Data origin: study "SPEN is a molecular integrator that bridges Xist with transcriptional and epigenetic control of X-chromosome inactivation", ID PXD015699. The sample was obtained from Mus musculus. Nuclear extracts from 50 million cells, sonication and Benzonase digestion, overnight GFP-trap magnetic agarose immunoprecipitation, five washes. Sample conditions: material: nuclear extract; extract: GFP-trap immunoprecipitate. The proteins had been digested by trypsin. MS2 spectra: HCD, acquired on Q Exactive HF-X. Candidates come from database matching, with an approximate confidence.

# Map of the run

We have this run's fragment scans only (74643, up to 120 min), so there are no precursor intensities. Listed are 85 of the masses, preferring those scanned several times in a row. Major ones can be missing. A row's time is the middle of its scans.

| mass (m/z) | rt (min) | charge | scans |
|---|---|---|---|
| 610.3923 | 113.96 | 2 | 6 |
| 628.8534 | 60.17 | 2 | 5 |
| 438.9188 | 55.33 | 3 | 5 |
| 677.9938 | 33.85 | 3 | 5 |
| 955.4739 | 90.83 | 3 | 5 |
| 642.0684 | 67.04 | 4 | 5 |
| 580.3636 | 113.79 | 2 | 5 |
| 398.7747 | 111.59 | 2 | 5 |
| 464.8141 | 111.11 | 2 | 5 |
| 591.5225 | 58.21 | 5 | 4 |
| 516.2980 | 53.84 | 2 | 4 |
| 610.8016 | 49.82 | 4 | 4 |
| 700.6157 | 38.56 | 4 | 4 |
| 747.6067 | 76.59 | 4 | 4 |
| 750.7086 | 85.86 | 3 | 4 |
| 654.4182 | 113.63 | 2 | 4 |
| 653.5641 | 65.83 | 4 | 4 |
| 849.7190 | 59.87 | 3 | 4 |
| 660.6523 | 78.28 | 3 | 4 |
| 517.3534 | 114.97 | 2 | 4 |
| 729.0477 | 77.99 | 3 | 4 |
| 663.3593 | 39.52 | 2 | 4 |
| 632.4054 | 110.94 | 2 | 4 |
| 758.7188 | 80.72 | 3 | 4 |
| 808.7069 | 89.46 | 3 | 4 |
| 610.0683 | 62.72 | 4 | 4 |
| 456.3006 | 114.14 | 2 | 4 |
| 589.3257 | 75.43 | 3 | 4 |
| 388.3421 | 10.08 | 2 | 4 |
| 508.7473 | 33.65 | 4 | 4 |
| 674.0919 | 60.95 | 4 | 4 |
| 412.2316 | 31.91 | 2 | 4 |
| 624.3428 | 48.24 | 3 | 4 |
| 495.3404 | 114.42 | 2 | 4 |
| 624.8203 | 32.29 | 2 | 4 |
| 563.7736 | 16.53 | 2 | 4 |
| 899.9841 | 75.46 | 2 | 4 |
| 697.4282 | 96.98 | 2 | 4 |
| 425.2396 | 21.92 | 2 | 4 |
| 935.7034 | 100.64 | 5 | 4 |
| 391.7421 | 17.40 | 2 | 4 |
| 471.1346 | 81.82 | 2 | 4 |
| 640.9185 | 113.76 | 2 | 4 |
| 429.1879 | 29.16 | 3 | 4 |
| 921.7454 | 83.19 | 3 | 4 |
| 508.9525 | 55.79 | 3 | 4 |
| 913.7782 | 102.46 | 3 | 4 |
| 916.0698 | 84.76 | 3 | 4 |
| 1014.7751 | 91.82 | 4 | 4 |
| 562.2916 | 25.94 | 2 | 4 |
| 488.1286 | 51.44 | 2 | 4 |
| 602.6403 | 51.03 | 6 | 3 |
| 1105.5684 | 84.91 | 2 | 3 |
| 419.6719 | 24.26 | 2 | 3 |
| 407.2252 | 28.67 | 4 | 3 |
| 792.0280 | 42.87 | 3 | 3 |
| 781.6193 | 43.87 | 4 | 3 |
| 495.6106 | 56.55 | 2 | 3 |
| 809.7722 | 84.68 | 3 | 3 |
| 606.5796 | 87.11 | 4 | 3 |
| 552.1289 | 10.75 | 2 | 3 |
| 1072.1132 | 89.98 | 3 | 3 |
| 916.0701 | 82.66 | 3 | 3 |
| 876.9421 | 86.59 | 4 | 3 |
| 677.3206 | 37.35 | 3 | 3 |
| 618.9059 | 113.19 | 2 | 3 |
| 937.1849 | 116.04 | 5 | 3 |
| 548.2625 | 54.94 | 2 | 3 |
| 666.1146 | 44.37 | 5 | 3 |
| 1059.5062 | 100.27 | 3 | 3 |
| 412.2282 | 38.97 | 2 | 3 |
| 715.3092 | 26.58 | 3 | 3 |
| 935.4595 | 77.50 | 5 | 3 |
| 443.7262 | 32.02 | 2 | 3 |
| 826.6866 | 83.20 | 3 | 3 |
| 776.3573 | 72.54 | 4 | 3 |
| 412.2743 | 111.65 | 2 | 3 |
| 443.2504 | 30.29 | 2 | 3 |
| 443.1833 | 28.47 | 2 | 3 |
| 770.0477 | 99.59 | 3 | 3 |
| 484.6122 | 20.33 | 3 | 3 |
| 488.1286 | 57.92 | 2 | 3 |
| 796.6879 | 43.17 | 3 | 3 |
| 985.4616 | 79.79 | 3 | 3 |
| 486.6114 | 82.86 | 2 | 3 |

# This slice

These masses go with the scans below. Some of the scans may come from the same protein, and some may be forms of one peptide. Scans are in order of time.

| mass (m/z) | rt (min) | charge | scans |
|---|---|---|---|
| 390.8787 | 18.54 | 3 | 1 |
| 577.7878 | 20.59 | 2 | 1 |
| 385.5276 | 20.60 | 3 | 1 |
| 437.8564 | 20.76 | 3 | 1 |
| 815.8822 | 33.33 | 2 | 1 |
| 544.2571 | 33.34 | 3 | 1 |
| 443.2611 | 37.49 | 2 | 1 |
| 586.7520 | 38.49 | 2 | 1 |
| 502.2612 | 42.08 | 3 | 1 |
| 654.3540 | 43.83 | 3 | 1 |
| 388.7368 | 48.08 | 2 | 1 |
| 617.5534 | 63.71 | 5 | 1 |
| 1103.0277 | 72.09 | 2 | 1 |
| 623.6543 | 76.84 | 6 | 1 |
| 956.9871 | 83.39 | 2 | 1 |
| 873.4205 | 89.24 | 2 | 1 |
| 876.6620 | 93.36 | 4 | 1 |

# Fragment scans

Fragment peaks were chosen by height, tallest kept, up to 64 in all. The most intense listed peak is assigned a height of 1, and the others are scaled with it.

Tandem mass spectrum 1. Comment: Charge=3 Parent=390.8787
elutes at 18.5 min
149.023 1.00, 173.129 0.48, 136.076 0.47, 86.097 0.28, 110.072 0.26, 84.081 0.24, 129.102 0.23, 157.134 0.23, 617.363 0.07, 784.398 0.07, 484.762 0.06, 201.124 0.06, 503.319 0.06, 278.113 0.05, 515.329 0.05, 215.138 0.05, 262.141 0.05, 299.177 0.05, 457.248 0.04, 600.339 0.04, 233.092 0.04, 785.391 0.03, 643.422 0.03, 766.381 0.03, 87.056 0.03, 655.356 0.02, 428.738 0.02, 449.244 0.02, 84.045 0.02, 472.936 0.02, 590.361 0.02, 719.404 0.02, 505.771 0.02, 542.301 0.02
Leading candidate: SGIGHESSLKR (99%)
From: G patch domain-containing protein 11 (Gpatch11, Q3UFS4)
Labelled peaks: 84.045 = imm. E-H2O, 84.081 = imm. K-NH3, 86.097 = imm. L/I, 110.072 = imm. H, 428.738 = y(7)^2, 457.248 = y(8)^2, 542.301 = y(10)^2, 590.361 = y(5), 719.404 = y(6)

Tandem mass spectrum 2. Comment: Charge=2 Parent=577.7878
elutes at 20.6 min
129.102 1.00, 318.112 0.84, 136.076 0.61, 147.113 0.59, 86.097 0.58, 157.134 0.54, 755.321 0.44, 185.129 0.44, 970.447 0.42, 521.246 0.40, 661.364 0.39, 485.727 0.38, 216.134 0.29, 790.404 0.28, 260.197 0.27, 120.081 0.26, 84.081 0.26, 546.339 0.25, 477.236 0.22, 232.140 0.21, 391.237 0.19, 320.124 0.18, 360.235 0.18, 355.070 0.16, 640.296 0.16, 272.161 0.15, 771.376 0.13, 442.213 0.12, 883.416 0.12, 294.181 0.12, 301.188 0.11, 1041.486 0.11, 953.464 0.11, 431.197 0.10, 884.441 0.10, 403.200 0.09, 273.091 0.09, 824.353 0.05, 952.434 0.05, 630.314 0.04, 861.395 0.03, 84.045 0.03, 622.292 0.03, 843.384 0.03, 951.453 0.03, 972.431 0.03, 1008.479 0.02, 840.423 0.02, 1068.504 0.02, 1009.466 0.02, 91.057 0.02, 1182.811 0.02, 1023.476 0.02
Leading candidate: LASKDDGSSFK (99%)
From: Replication factor C subunit 1 (Rfc1, P35601)
Labelled peaks: 84.081 = imm. K-NH3, 86.097 = imm. L/I, 120.081 = imm. F, 129.102 = y(1)-H2O, 147.113 = y(1), 157.134 = a(2), 185.129 = b(2), 216.134 = SK internal, 272.161 = b(3), 294.181 = y(2), 431.197 = b(9)^2, 442.213 = y(8)^2, 485.727 = y(9)^2, 521.246 = y(10)^2, 630.314 = b(6), 640.296 = y(6), 755.321 = y(7), 843.384 = b(9)-H2O, 861.395 = b(9), 883.416 = y(8), 952.434 = y(9)-H2O, 970.447 = y(9), 1023.476 = y(10)-H2O, 1041.486 = y(10)

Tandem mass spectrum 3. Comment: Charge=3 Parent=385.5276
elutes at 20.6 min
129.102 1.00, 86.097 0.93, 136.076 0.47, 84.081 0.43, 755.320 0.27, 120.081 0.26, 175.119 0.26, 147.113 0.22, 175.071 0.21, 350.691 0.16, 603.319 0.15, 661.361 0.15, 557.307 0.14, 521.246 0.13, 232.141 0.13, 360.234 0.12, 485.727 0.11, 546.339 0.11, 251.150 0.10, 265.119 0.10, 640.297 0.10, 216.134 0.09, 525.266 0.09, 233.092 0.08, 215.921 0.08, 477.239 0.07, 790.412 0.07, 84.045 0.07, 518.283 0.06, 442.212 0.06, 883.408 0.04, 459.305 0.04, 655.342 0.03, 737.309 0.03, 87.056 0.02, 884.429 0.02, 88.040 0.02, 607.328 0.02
The same neutral mass as scan 2, at another charge and at about the same time. The peaks in common include scan 2's y(1), y(6), y(7), y(8), y(8)^2, y(9)^2 and y(10)^2.
Leading candidate: LASKDDGSSFK (99%)
From: Replication factor C subunit 1 (Rfc1, P35601)
Labelled peaks: 84.081 = imm. K-NH3, 86.097 = imm. L/I, 88.040 = imm. D, 120.081 = imm. F, 129.102 = y(1)-H2O, 147.113 = y(1), 442.212 = y(8)^2, 485.727 = y(9)^2, 521.246 = y(10)^2, 525.266 = y(5), 640.297 = y(6), 737.309 = y(7)-H2O, 755.320 = y(7), 883.408 = y(8)

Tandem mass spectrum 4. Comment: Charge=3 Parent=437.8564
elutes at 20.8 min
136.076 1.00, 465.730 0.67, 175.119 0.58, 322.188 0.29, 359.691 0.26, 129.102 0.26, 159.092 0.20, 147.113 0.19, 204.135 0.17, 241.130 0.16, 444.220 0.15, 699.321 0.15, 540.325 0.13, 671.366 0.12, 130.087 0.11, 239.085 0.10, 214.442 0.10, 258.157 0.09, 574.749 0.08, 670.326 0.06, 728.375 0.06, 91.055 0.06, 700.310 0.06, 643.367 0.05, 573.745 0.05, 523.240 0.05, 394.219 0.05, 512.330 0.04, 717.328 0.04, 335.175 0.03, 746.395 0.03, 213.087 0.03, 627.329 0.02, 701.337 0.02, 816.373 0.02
Leading candidate: YCDPDSYHRR (99%)
From: Splicing factor U2AF 65 kDa subunit (U2af2, P26369)
Labelled peaks: 136.076 = imm. Y, 175.119 = y(1), 213.087 = DP internal, 239.085 = a(2), 359.691 = y(5)^2, 465.730 = y(7)^2, 523.240 = y(8)^2, 574.749 = y(9)^2, 816.373 = y(6)-NH3

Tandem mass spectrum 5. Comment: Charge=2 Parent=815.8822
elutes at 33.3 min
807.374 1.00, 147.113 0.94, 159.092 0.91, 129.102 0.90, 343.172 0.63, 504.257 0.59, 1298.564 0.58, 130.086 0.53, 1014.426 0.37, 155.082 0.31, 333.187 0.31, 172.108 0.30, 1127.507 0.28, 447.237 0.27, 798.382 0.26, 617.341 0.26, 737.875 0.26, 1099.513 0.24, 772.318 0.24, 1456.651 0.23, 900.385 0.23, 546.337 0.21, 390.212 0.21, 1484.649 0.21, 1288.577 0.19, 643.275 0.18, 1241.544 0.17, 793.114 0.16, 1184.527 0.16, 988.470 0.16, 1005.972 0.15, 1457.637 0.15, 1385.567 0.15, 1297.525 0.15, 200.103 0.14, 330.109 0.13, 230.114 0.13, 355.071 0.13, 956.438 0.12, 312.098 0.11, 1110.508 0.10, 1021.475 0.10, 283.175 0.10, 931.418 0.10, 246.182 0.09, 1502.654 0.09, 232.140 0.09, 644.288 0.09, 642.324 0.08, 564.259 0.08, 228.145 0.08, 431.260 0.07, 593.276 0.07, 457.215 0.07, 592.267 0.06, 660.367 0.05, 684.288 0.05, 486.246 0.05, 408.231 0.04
Leading candidate: RADNGEEGANLGGGWK (99%)
From: F-box/LRR-repeat protein 19 (Fbxl19, Q6PB97)
Labelled peaks: 129.102 = y(1)-H2O, 130.086 = y(1)-NH3, 147.113 = y(1), 159.092 = imm. W, 228.145 = b(2), 333.187 = y(2), 343.172 = b(3), 390.212 = y(3), 447.237 = y(4), 457.215 = b(4), 504.257 = y(5), 564.259 = b(11)^2, 617.341 = y(6), 643.275 = b(6), 772.318 = b(7), 807.374 = p-NH3^2, 900.385 = b(9), 988.470 = y(10), 1014.426 = b(10), 1099.513 = y(11)-H2O, 1127.507 = b(11), 1184.527 = b(12), 1241.544 = b(13), 1288.577 = y(13), 1298.564 = b(14), 1456.651 = y(15)-H2O, 1457.637 = y(15)-NH3, 1484.649 = b(15)

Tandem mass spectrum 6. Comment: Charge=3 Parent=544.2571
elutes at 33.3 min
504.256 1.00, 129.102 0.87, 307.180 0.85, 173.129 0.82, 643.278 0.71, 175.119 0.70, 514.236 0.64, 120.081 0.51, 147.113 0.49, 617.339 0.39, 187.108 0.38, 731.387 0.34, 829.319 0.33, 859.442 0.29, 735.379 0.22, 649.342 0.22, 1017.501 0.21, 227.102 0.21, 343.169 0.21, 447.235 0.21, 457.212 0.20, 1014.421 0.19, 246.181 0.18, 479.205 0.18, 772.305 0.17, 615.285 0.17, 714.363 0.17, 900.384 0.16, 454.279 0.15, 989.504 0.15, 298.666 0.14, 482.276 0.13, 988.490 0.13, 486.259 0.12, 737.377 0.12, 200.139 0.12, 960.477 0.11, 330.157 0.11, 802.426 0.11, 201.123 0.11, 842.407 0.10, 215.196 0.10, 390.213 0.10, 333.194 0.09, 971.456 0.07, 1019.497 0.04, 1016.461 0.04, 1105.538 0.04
Same neutral mass as scan 5, at another charge and at about the same time. Shared peaks include scan 5's b(10), y(1), y(2), y(3), y(4), y(5), y(6) and y(10).
Leading candidate: RADNGEEGANLGGGWK (99%)
From: F-box/LRR-repeat protein 19 (Fbxl19, Q6PB97)
Labelled peaks: 129.102 = y(1)-H2O, 147.113 = y(1), 333.194 = y(2), 343.169 = b(3), 390.213 = y(3), 447.235 = y(4), 457.212 = b(4), 504.256 = y(5), 514.236 = b(5), 615.285 = a(6), 617.339 = y(6), 643.278 = b(6), 714.363 = y(7)-NH3, 731.387 = y(7), 802.426 = y(8), 842.407 = y(9)-NH3, 859.442 = y(9), 900.384 = b(9), 971.456 = y(10)-NH3, 988.490 = y(10), 1014.421 = b(10)

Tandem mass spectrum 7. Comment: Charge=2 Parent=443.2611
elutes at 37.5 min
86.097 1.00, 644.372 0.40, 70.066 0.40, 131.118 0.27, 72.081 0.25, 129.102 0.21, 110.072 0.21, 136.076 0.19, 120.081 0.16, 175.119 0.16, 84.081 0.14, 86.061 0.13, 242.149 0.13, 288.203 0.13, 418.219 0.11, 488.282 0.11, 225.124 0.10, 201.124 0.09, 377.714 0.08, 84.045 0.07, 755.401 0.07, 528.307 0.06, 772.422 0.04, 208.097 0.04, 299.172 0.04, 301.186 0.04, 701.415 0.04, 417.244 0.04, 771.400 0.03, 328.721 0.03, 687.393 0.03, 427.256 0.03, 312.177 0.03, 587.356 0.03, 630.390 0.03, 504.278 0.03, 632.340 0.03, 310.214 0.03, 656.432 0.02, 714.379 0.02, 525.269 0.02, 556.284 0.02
Leading candidate: LQGVAELR (99%)
From: F-box/LRR-repeat protein 19 (Fbxl19, Q6PB97)
Labelled peaks: 72.081 = imm. V, 84.045 = imm. E-H2O, 86.097 = imm. L/I, 175.119 = y(1), 225.124 = b(2)-NH3, 242.149 = b(2), 288.203 = y(2), 299.172 = b(3), 377.714 = y(7)-H2O^2, 417.244 = y(3), 488.282 = y(4), 587.356 = y(5), 644.372 = y(6), 755.401 = y(7)-NH3

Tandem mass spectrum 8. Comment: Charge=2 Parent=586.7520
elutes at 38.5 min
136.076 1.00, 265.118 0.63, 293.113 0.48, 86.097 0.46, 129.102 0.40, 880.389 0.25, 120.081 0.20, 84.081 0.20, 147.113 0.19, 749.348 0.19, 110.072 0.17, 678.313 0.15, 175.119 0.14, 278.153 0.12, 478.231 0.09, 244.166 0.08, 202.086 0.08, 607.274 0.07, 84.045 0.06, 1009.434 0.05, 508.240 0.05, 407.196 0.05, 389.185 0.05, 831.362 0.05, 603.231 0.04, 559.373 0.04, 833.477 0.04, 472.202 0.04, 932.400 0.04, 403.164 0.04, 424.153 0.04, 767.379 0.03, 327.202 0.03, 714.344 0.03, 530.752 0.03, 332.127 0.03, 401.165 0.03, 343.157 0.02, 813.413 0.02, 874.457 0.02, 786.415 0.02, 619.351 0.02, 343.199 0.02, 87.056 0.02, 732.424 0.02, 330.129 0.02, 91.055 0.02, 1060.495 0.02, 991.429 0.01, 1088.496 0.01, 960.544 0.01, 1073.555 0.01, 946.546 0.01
Leading candidate: YEMAAEAEMK (99%)
From: Replication factor C subunit 1 (Rfc1, P35601)
Labelled peaks: 84.045 = imm. E-H2O, 84.081 = imm. K-NH3, 129.102 = y(1)-H2O, 136.076 = imm. Y, 147.113 = y(1), 265.118 = a(2), 278.153 = y(2), 293.113 = b(2), 330.129 = EAE internal, 332.127 = EMA internal, 389.185 = y(3)-H2O, 401.165 = AEAE internal, 403.164 = EMAA internal, 407.196 = y(3), 424.153 = b(3), 478.231 = y(4), 607.274 = y(5), 678.313 = y(6), 749.348 = y(7), 880.389 = y(8), 991.429 = y(9)-H2O, 1009.434 = y(9)

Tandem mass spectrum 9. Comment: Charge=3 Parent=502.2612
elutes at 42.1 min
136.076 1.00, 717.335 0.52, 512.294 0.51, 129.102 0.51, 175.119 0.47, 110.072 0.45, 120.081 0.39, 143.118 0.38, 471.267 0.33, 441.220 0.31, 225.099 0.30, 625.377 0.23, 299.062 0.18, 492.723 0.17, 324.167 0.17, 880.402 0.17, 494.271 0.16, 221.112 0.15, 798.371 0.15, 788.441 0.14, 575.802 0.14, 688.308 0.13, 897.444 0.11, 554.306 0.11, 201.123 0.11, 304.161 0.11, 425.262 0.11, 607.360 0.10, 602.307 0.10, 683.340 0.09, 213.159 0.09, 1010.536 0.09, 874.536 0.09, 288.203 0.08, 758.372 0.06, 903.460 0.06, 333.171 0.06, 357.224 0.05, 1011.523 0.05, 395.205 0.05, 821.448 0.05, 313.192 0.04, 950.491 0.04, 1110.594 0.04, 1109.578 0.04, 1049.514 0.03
Leading candidate: RTVNMDYLSHIR (99%)
From: Replication factor C subunit 1 (Rfc1, P35601)
Labelled peaks: 110.072 = imm. H, 136.076 = imm. Y, 175.119 = y(1), 201.123 = TV internal, 225.099 = SH internal, 288.203 = y(2), 313.192 = y(5)^2, 357.224 = b(3), 425.262 = y(3), 471.267 = b(4), 512.294 = y(4), 602.307 = b(5), 625.377 = y(5), 717.335 = b(6), 788.441 = y(6), 880.402 = b(7), 903.460 = y(7)

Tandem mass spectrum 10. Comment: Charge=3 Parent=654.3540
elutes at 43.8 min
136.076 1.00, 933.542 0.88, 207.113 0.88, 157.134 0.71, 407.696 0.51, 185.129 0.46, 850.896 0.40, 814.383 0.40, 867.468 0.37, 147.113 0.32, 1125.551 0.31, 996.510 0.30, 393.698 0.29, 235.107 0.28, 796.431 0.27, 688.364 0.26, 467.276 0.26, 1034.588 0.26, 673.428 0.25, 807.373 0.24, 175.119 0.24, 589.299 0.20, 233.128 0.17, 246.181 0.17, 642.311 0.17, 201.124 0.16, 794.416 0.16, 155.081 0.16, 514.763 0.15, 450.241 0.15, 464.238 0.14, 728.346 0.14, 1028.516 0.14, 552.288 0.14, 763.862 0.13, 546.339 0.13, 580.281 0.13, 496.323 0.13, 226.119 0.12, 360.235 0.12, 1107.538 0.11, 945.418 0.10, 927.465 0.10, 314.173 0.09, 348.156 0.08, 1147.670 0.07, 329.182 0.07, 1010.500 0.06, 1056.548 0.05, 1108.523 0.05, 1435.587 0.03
Leading candidate: AYNKEAHLTPYSLQVVK (99%)
From: Replication factor C subunit 1 (Rfc1, P35601)
Labelled peaks: 136.076 = imm. Y, 147.113 = y(1), 201.124 = SL internal, 207.113 = a(2), 235.107 = b(2), 246.181 = y(2), 329.182 = KEA internal, 348.156 = PYS internal, 407.696 = b(7)^2, 464.238 = b(8)^2, 467.276 = y(8)^2, 514.763 = b(9)^2, 589.299 = PYSLQ internal, 673.428 = y(6), 688.364 = PYSLQV internal, 814.383 = b(7), 927.465 = b(8), 933.542 = y(8), 1010.500 = b(9)-H2O, 1028.516 = b(9), 1034.588 = y(9), 1147.670 = y(10)

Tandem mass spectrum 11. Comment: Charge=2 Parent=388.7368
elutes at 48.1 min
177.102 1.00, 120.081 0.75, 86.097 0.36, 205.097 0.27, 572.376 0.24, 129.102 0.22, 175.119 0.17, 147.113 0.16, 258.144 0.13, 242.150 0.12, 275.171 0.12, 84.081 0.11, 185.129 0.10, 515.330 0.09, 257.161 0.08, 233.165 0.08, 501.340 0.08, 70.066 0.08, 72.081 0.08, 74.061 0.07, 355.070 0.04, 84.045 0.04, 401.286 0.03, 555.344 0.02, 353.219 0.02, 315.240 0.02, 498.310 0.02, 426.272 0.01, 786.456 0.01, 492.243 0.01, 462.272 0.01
Leading candidate: GFALLQK (95%)
From: G patch domain-containing protein 11 (Gpatch11, Q3UFS4)
Labelled peaks: 84.045 = imm. Q-NH3, 84.081 = imm. K-NH3, 86.097 = imm. L/I, 120.081 = imm. F, 129.102 = y(1)-H2O, 147.113 = y(1), 177.102 = a(2), 185.129 = AL internal, 205.097 = b(2), 242.150 = LQ internal, 257.161 = y(2)-H2O, 258.144 = y(2)-NH3, 275.171 = y(2), 426.272 = ALLQ internal, 501.340 = y(4), 555.344 = y(5)-NH3, 572.376 = y(5)

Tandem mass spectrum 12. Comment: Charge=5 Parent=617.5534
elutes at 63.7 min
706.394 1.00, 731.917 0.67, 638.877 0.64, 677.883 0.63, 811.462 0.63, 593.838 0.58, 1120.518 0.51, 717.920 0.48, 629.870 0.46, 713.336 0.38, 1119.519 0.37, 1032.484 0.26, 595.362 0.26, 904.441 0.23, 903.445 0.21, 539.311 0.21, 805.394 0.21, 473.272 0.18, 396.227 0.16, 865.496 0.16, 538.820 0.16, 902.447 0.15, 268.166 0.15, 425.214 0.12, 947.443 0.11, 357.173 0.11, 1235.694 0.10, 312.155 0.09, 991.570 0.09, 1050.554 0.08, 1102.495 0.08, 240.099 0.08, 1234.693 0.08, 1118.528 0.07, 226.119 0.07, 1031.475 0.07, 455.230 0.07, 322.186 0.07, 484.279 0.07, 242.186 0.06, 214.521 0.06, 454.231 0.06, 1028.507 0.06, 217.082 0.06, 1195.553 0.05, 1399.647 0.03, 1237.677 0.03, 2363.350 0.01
Leading candidate: RAIRPGTGGPLLSWPLGPAPPPRPPQLER (90%)
From: F-box/LRR-repeat protein 19 (Fbxl19, Q6PB97)
Labelled peaks: 226.119 = PQ internal, 268.166 = GPL internal, 396.227 = y(10)^3, 473.272 = b(10)-H2O^2, 538.820 = b(11)^2, 593.838 = y(10)^2, 595.362 = b(12)^2, 629.870 = b(13)-H2O^2, 638.877 = b(13)^2, 677.883 = y(12)^2, 706.394 = y(13)^2, 731.917 = b(14)^2, 811.462 = y(15)^2, 865.496 = b(17)^2
Probable second peptide in the scan: KLPLGFTFSFPCHQTK (3+), giving 242.186 = b(2), 713.336 = y(6), 947.443 = y(8), 1195.553 = y(10), 1399.647 = y(12)

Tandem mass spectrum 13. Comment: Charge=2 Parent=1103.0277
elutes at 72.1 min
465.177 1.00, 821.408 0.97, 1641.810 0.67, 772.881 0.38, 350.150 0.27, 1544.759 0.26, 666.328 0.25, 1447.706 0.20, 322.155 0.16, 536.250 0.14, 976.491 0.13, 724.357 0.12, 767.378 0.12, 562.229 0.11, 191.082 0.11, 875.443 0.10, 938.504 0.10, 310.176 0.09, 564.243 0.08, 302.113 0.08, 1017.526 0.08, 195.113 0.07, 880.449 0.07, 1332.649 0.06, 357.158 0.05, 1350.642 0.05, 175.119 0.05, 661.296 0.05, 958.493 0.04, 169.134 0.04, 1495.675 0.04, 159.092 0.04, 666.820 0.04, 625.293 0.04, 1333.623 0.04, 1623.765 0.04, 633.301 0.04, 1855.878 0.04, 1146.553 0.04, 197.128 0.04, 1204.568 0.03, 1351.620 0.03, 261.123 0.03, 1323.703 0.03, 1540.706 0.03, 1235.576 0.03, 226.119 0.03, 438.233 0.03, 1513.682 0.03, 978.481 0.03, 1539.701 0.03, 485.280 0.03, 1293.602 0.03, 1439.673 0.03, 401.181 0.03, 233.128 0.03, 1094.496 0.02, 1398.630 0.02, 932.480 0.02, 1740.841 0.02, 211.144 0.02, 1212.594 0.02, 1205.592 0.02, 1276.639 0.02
Leading candidate: YWDVPPPGFEHITPMQYK (99%)
From: Splicing factor U2AF 65 kDa subunit (U2af2, P26369)
Labelled peaks: 159.092 = imm. W, 169.134 = VP-CO internal, 195.113 = PP internal, 197.128 = VP internal, 302.113 = WD internal, 310.176 = y(2), 322.155 = a(2), 350.150 = b(2), 357.158 = PMQ internal, 401.181 = WDV internal, 438.233 = y(3), 465.177 = b(3), 536.250 = a(4), 564.243 = b(4), 625.293 = PPPGFE internal, 633.301 = a(5), 661.296 = b(5), 666.328 = y(5), 666.820 = y(11)-H2O^2, 724.357 = y(12)^2, 767.378 = y(6), 772.881 = y(13)^2, 821.408 = y(14)^2, 880.449 = y(7), 1017.526 = y(8), 1146.553 = y(9), 1332.649 = y(11)-H2O, 1333.623 = y(11)-NH3, 1350.642 = y(11), 1447.706 = y(12), 1544.759 = y(13), 1641.810 = y(14), 1855.878 = y(16)

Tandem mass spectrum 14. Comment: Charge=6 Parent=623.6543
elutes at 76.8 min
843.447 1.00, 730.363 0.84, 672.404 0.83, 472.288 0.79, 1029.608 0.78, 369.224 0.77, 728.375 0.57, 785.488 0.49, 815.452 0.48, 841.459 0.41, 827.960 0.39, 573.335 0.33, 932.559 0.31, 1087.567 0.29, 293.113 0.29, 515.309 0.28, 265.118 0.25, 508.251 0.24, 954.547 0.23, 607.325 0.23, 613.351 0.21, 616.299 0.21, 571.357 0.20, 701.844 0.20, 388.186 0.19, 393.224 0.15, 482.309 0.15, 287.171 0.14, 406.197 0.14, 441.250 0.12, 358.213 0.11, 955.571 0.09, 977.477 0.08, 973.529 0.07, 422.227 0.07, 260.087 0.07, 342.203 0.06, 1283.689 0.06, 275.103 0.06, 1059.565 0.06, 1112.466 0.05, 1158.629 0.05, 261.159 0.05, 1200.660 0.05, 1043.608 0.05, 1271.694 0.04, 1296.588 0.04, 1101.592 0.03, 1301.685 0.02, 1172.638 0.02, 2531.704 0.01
Leading candidate: SDLFFHDYSIAPLFVQENYLHVKPVAAGGDMKK (60%)
From: Replication factor C subunit 1 (Rfc1, P35601), if the peptide is right
Labelled peaks: 973.529 = y(10), 1101.592 = y(11), 1112.466 = b(9), 1172.638 = y(21)^2, 1200.660 = y(12), 1296.588 = b(11)
Probable second peptide in the scan: EYLLDMIPPR (2+), giving 293.113 = b(2), 369.224 = y(3), 406.197 = b(3), 482.309 = y(4), 613.351 = y(5), 728.375 = y(6), 841.459 = y(7), 954.547 = y(8)

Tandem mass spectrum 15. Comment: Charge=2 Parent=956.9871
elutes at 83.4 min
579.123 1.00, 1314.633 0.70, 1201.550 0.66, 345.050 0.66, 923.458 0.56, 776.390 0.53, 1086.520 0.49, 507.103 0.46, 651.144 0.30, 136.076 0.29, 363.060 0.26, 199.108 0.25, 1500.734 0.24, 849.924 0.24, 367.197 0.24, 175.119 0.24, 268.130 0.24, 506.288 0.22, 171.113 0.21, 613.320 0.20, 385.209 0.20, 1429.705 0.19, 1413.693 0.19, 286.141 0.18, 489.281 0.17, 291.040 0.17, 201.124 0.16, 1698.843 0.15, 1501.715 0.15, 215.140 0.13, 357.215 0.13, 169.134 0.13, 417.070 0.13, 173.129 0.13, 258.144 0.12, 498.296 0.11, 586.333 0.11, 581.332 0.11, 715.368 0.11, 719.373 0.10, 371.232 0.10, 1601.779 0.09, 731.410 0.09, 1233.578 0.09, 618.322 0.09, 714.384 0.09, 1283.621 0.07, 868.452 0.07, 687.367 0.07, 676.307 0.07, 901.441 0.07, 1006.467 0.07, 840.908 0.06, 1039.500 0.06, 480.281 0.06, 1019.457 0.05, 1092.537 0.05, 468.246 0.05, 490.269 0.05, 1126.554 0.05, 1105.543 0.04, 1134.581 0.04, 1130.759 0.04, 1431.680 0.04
Leading candidate: LTPTSVLDYFGTESVQR (99%)
From: Replication factor C subunit 1 (Rfc1, P35601)
Labelled peaks: 136.076 = imm. Y, 171.113 = TP-CO internal, 175.119 = y(1), 199.108 = TP internal, 215.140 = b(2), 268.130 = PTS-H2O internal, 286.141 = PTS internal, 385.209 = PTSV internal, 489.281 = y(4), 498.296 = PTSVL internal, 581.332 = b(6)-H2O, 613.320 = PTSVLD internal, 618.322 = y(5), 719.373 = y(6), 776.390 = y(7), 840.908 = y(15)-H2O^2, 849.924 = y(15)^2, 923.458 = y(8), 1086.520 = y(9), 1201.550 = y(10), 1314.633 = y(11), 1413.693 = y(12), 1500.734 = y(13), 1601.779 = y(14), 1698.843 = y(15)

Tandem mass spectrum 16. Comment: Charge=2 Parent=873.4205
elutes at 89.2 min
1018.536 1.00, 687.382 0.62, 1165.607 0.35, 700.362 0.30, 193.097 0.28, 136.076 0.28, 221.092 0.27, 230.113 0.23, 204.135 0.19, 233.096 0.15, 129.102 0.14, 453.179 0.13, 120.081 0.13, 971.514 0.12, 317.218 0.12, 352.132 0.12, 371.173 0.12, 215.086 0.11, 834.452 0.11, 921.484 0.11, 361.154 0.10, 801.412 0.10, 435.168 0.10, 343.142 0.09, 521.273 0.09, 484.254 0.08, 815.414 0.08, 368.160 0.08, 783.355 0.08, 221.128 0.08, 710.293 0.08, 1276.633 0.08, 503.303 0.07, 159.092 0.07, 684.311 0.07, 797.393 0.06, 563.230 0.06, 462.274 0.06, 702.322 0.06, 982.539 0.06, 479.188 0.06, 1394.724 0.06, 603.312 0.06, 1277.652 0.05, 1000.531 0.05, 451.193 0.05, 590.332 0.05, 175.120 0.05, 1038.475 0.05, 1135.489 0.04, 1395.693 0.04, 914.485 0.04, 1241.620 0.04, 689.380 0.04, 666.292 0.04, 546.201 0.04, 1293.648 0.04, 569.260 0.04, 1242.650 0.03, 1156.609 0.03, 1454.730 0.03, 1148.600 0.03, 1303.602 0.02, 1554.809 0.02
Leading candidate: GYMTQFPSFPSWLGK (99%)
From: Replication factor C subunit 1 (Rfc1, P35601)
Labelled peaks: 120.081 = imm. F, 129.102 = y(1)-H2O, 136.076 = imm. Y, 159.092 = imm. W, 193.097 = a(2), 204.135 = y(2), 215.086 = MT-H2O internal, 221.092 = b(2), 230.113 = TQ internal, 233.096 = MT internal, 317.218 = y(3), 343.142 = MTQ-H2O internal, 352.132 = b(3), 361.154 = MTQ internal, 371.173 = PSW internal, 435.168 = b(4)-H2O, 453.179 = b(4), 484.254 = PSWL internal, 503.303 = y(4), 563.230 = b(5)-H2O, 590.332 = y(5), 687.382 = y(6), 702.322 = PSFPSW internal, 710.293 = b(6)-H2O, 834.452 = y(7), 921.484 = y(8), 1000.531 = y(9)-H2O, 1018.536 = y(9), 1165.607 = y(10), 1276.633 = y(11)-NH3, 1394.724 = y(12)
Probable second peptide in the scan: GAMPPAPVPPGTPAPPGPATMM[+15.9949]PDGTLGLTPPTTER (4+), giving 175.120 = y(1), 603.312 = y(5), 700.362 = y(6), 801.412 = y(7), 971.514 = y(9)

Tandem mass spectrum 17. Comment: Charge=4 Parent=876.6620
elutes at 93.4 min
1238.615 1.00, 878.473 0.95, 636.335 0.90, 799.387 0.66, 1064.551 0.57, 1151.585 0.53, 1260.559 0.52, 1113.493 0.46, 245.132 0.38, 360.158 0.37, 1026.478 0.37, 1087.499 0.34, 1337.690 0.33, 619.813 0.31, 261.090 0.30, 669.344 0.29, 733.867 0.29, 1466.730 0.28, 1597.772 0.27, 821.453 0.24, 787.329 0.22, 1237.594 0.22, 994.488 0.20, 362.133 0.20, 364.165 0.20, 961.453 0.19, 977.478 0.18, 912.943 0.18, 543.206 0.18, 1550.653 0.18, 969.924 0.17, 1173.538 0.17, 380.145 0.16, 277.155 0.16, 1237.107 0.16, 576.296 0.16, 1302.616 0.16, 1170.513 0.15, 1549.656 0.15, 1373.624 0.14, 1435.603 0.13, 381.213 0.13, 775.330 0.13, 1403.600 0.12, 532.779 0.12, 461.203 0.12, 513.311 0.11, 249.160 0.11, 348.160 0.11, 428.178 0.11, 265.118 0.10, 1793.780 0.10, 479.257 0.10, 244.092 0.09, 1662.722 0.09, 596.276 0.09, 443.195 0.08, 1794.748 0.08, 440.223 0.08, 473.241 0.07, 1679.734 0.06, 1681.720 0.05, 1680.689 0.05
Leading candidate: LMDTYYLMKEDFENIMEVSSWGGKPSAFSK (99%)
From: Replication factor C subunit 1 (Rfc1, P35601)
Labelled peaks: 244.092 = EN internal, 245.132 = b(2), 249.160 = YL-CO internal, 261.090 = ME internal, 265.118 = TY internal, 277.155 = YL internal, 360.158 = b(3), 362.133 = DTY-H2O internal, 380.145 = DTY internal, 381.213 = y(3), 443.195 = b(4)-H2O, 461.203 = b(4), 473.241 = IMEV internal, 532.779 = y(10)^2, 543.206 = DTYY internal, 576.296 = y(11)^2, 619.813 = y(12)^2, 636.335 = y(6), 669.344 = y(13)^2, 733.867 = y(14)^2, 787.329 = b(6), 799.387 = y(15)^2, 821.453 = y(8), 878.473 = y(9), 912.943 = y(17)^2, 977.478 = y(18)^2, 1064.551 = y(10), 1151.585 = y(11), 1238.615 = y(12), 1302.616 = y(23)^2, 1337.690 = y(13), 1466.730 = y(14), 1597.772 = y(15), 1662.722 = b(13)-NH3, 1679.734 = b(13), 1793.780 = b(14)

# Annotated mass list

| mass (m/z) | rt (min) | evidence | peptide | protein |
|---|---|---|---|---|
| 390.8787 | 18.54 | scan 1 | SGIGHESSLKR | Gpatch11 |
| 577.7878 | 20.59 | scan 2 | LASKDDGSSFK | Rfc1 |
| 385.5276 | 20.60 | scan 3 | LASKDDGSSFK | Rfc1 |
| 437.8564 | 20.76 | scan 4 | YCDPDSYHRR | U2af2 |
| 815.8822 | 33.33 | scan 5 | RADNGEEGANLGGGWK | Fbxl19 |
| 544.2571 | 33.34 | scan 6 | RADNGEEGANLGGGWK | Fbxl19 |
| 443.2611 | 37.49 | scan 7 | LQGVAELR | Fbxl19 |
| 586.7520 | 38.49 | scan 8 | YEMAAEAEMK | Rfc1 |
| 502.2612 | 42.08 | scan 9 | RTVNMDYLSHIR | Rfc1 |
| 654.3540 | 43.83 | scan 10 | AYNKEAHLTPYSLQVVK | Rfc1 |
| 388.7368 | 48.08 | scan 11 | GFALLQK | Gpatch11 |
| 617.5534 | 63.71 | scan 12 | RAIRPGTGGPLLSWPLGPAPPPRPPQLER | Fbxl19 |
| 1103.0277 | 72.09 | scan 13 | YWDVPPPGFEHITPMQYK | U2af2 |
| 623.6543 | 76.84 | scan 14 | SDLFFHDYSIAPLFVQENYLHVKPVAAGGDMKK (uncertain) | Rfc1, if the peptide is right |
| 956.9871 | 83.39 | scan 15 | LTPTSVLDYFGTESVQR | Rfc1 |
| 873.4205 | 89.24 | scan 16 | GYMTQFPSFPSWLGK | Rfc1 |
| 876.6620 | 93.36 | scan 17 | LMDTYYLMKEDFENIMEVSSWGGKPSAFSK | Rfc1 |

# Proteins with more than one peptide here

- Scans 1 and 11: 2 peptides of G patch domain-containing protein 11 (Gpatch11, Q3UFS4). These scans cover residues 73-79 and 108-118 of its 262 residues.
- Scans 2, 3, 8, 9, 10, 15, 16 and 17: 7 peptides of Replication factor C subunit 1 (Rfc1, P35601). These scans cover residues 159-175, 486-495, 619-629, 935-949, 976-987, 1008-1037 and 1049-1065 of its 1131 residues. Scan 14 may belong here too.
- Scans 4 and 13: 2 peptides of Splicing factor U2AF 65 kDa subunit (U2af2, P26369). These scans cover residues 91-108 and 463-472 of its 475 residues.
- Scans 5, 6, 7 and 12: 3 peptides of F-box/LRR-repeat protein 19 (Fbxl19, Q6PB97). These scans cover residues 146-161, 351-379 and 551-558 of its 674 residues.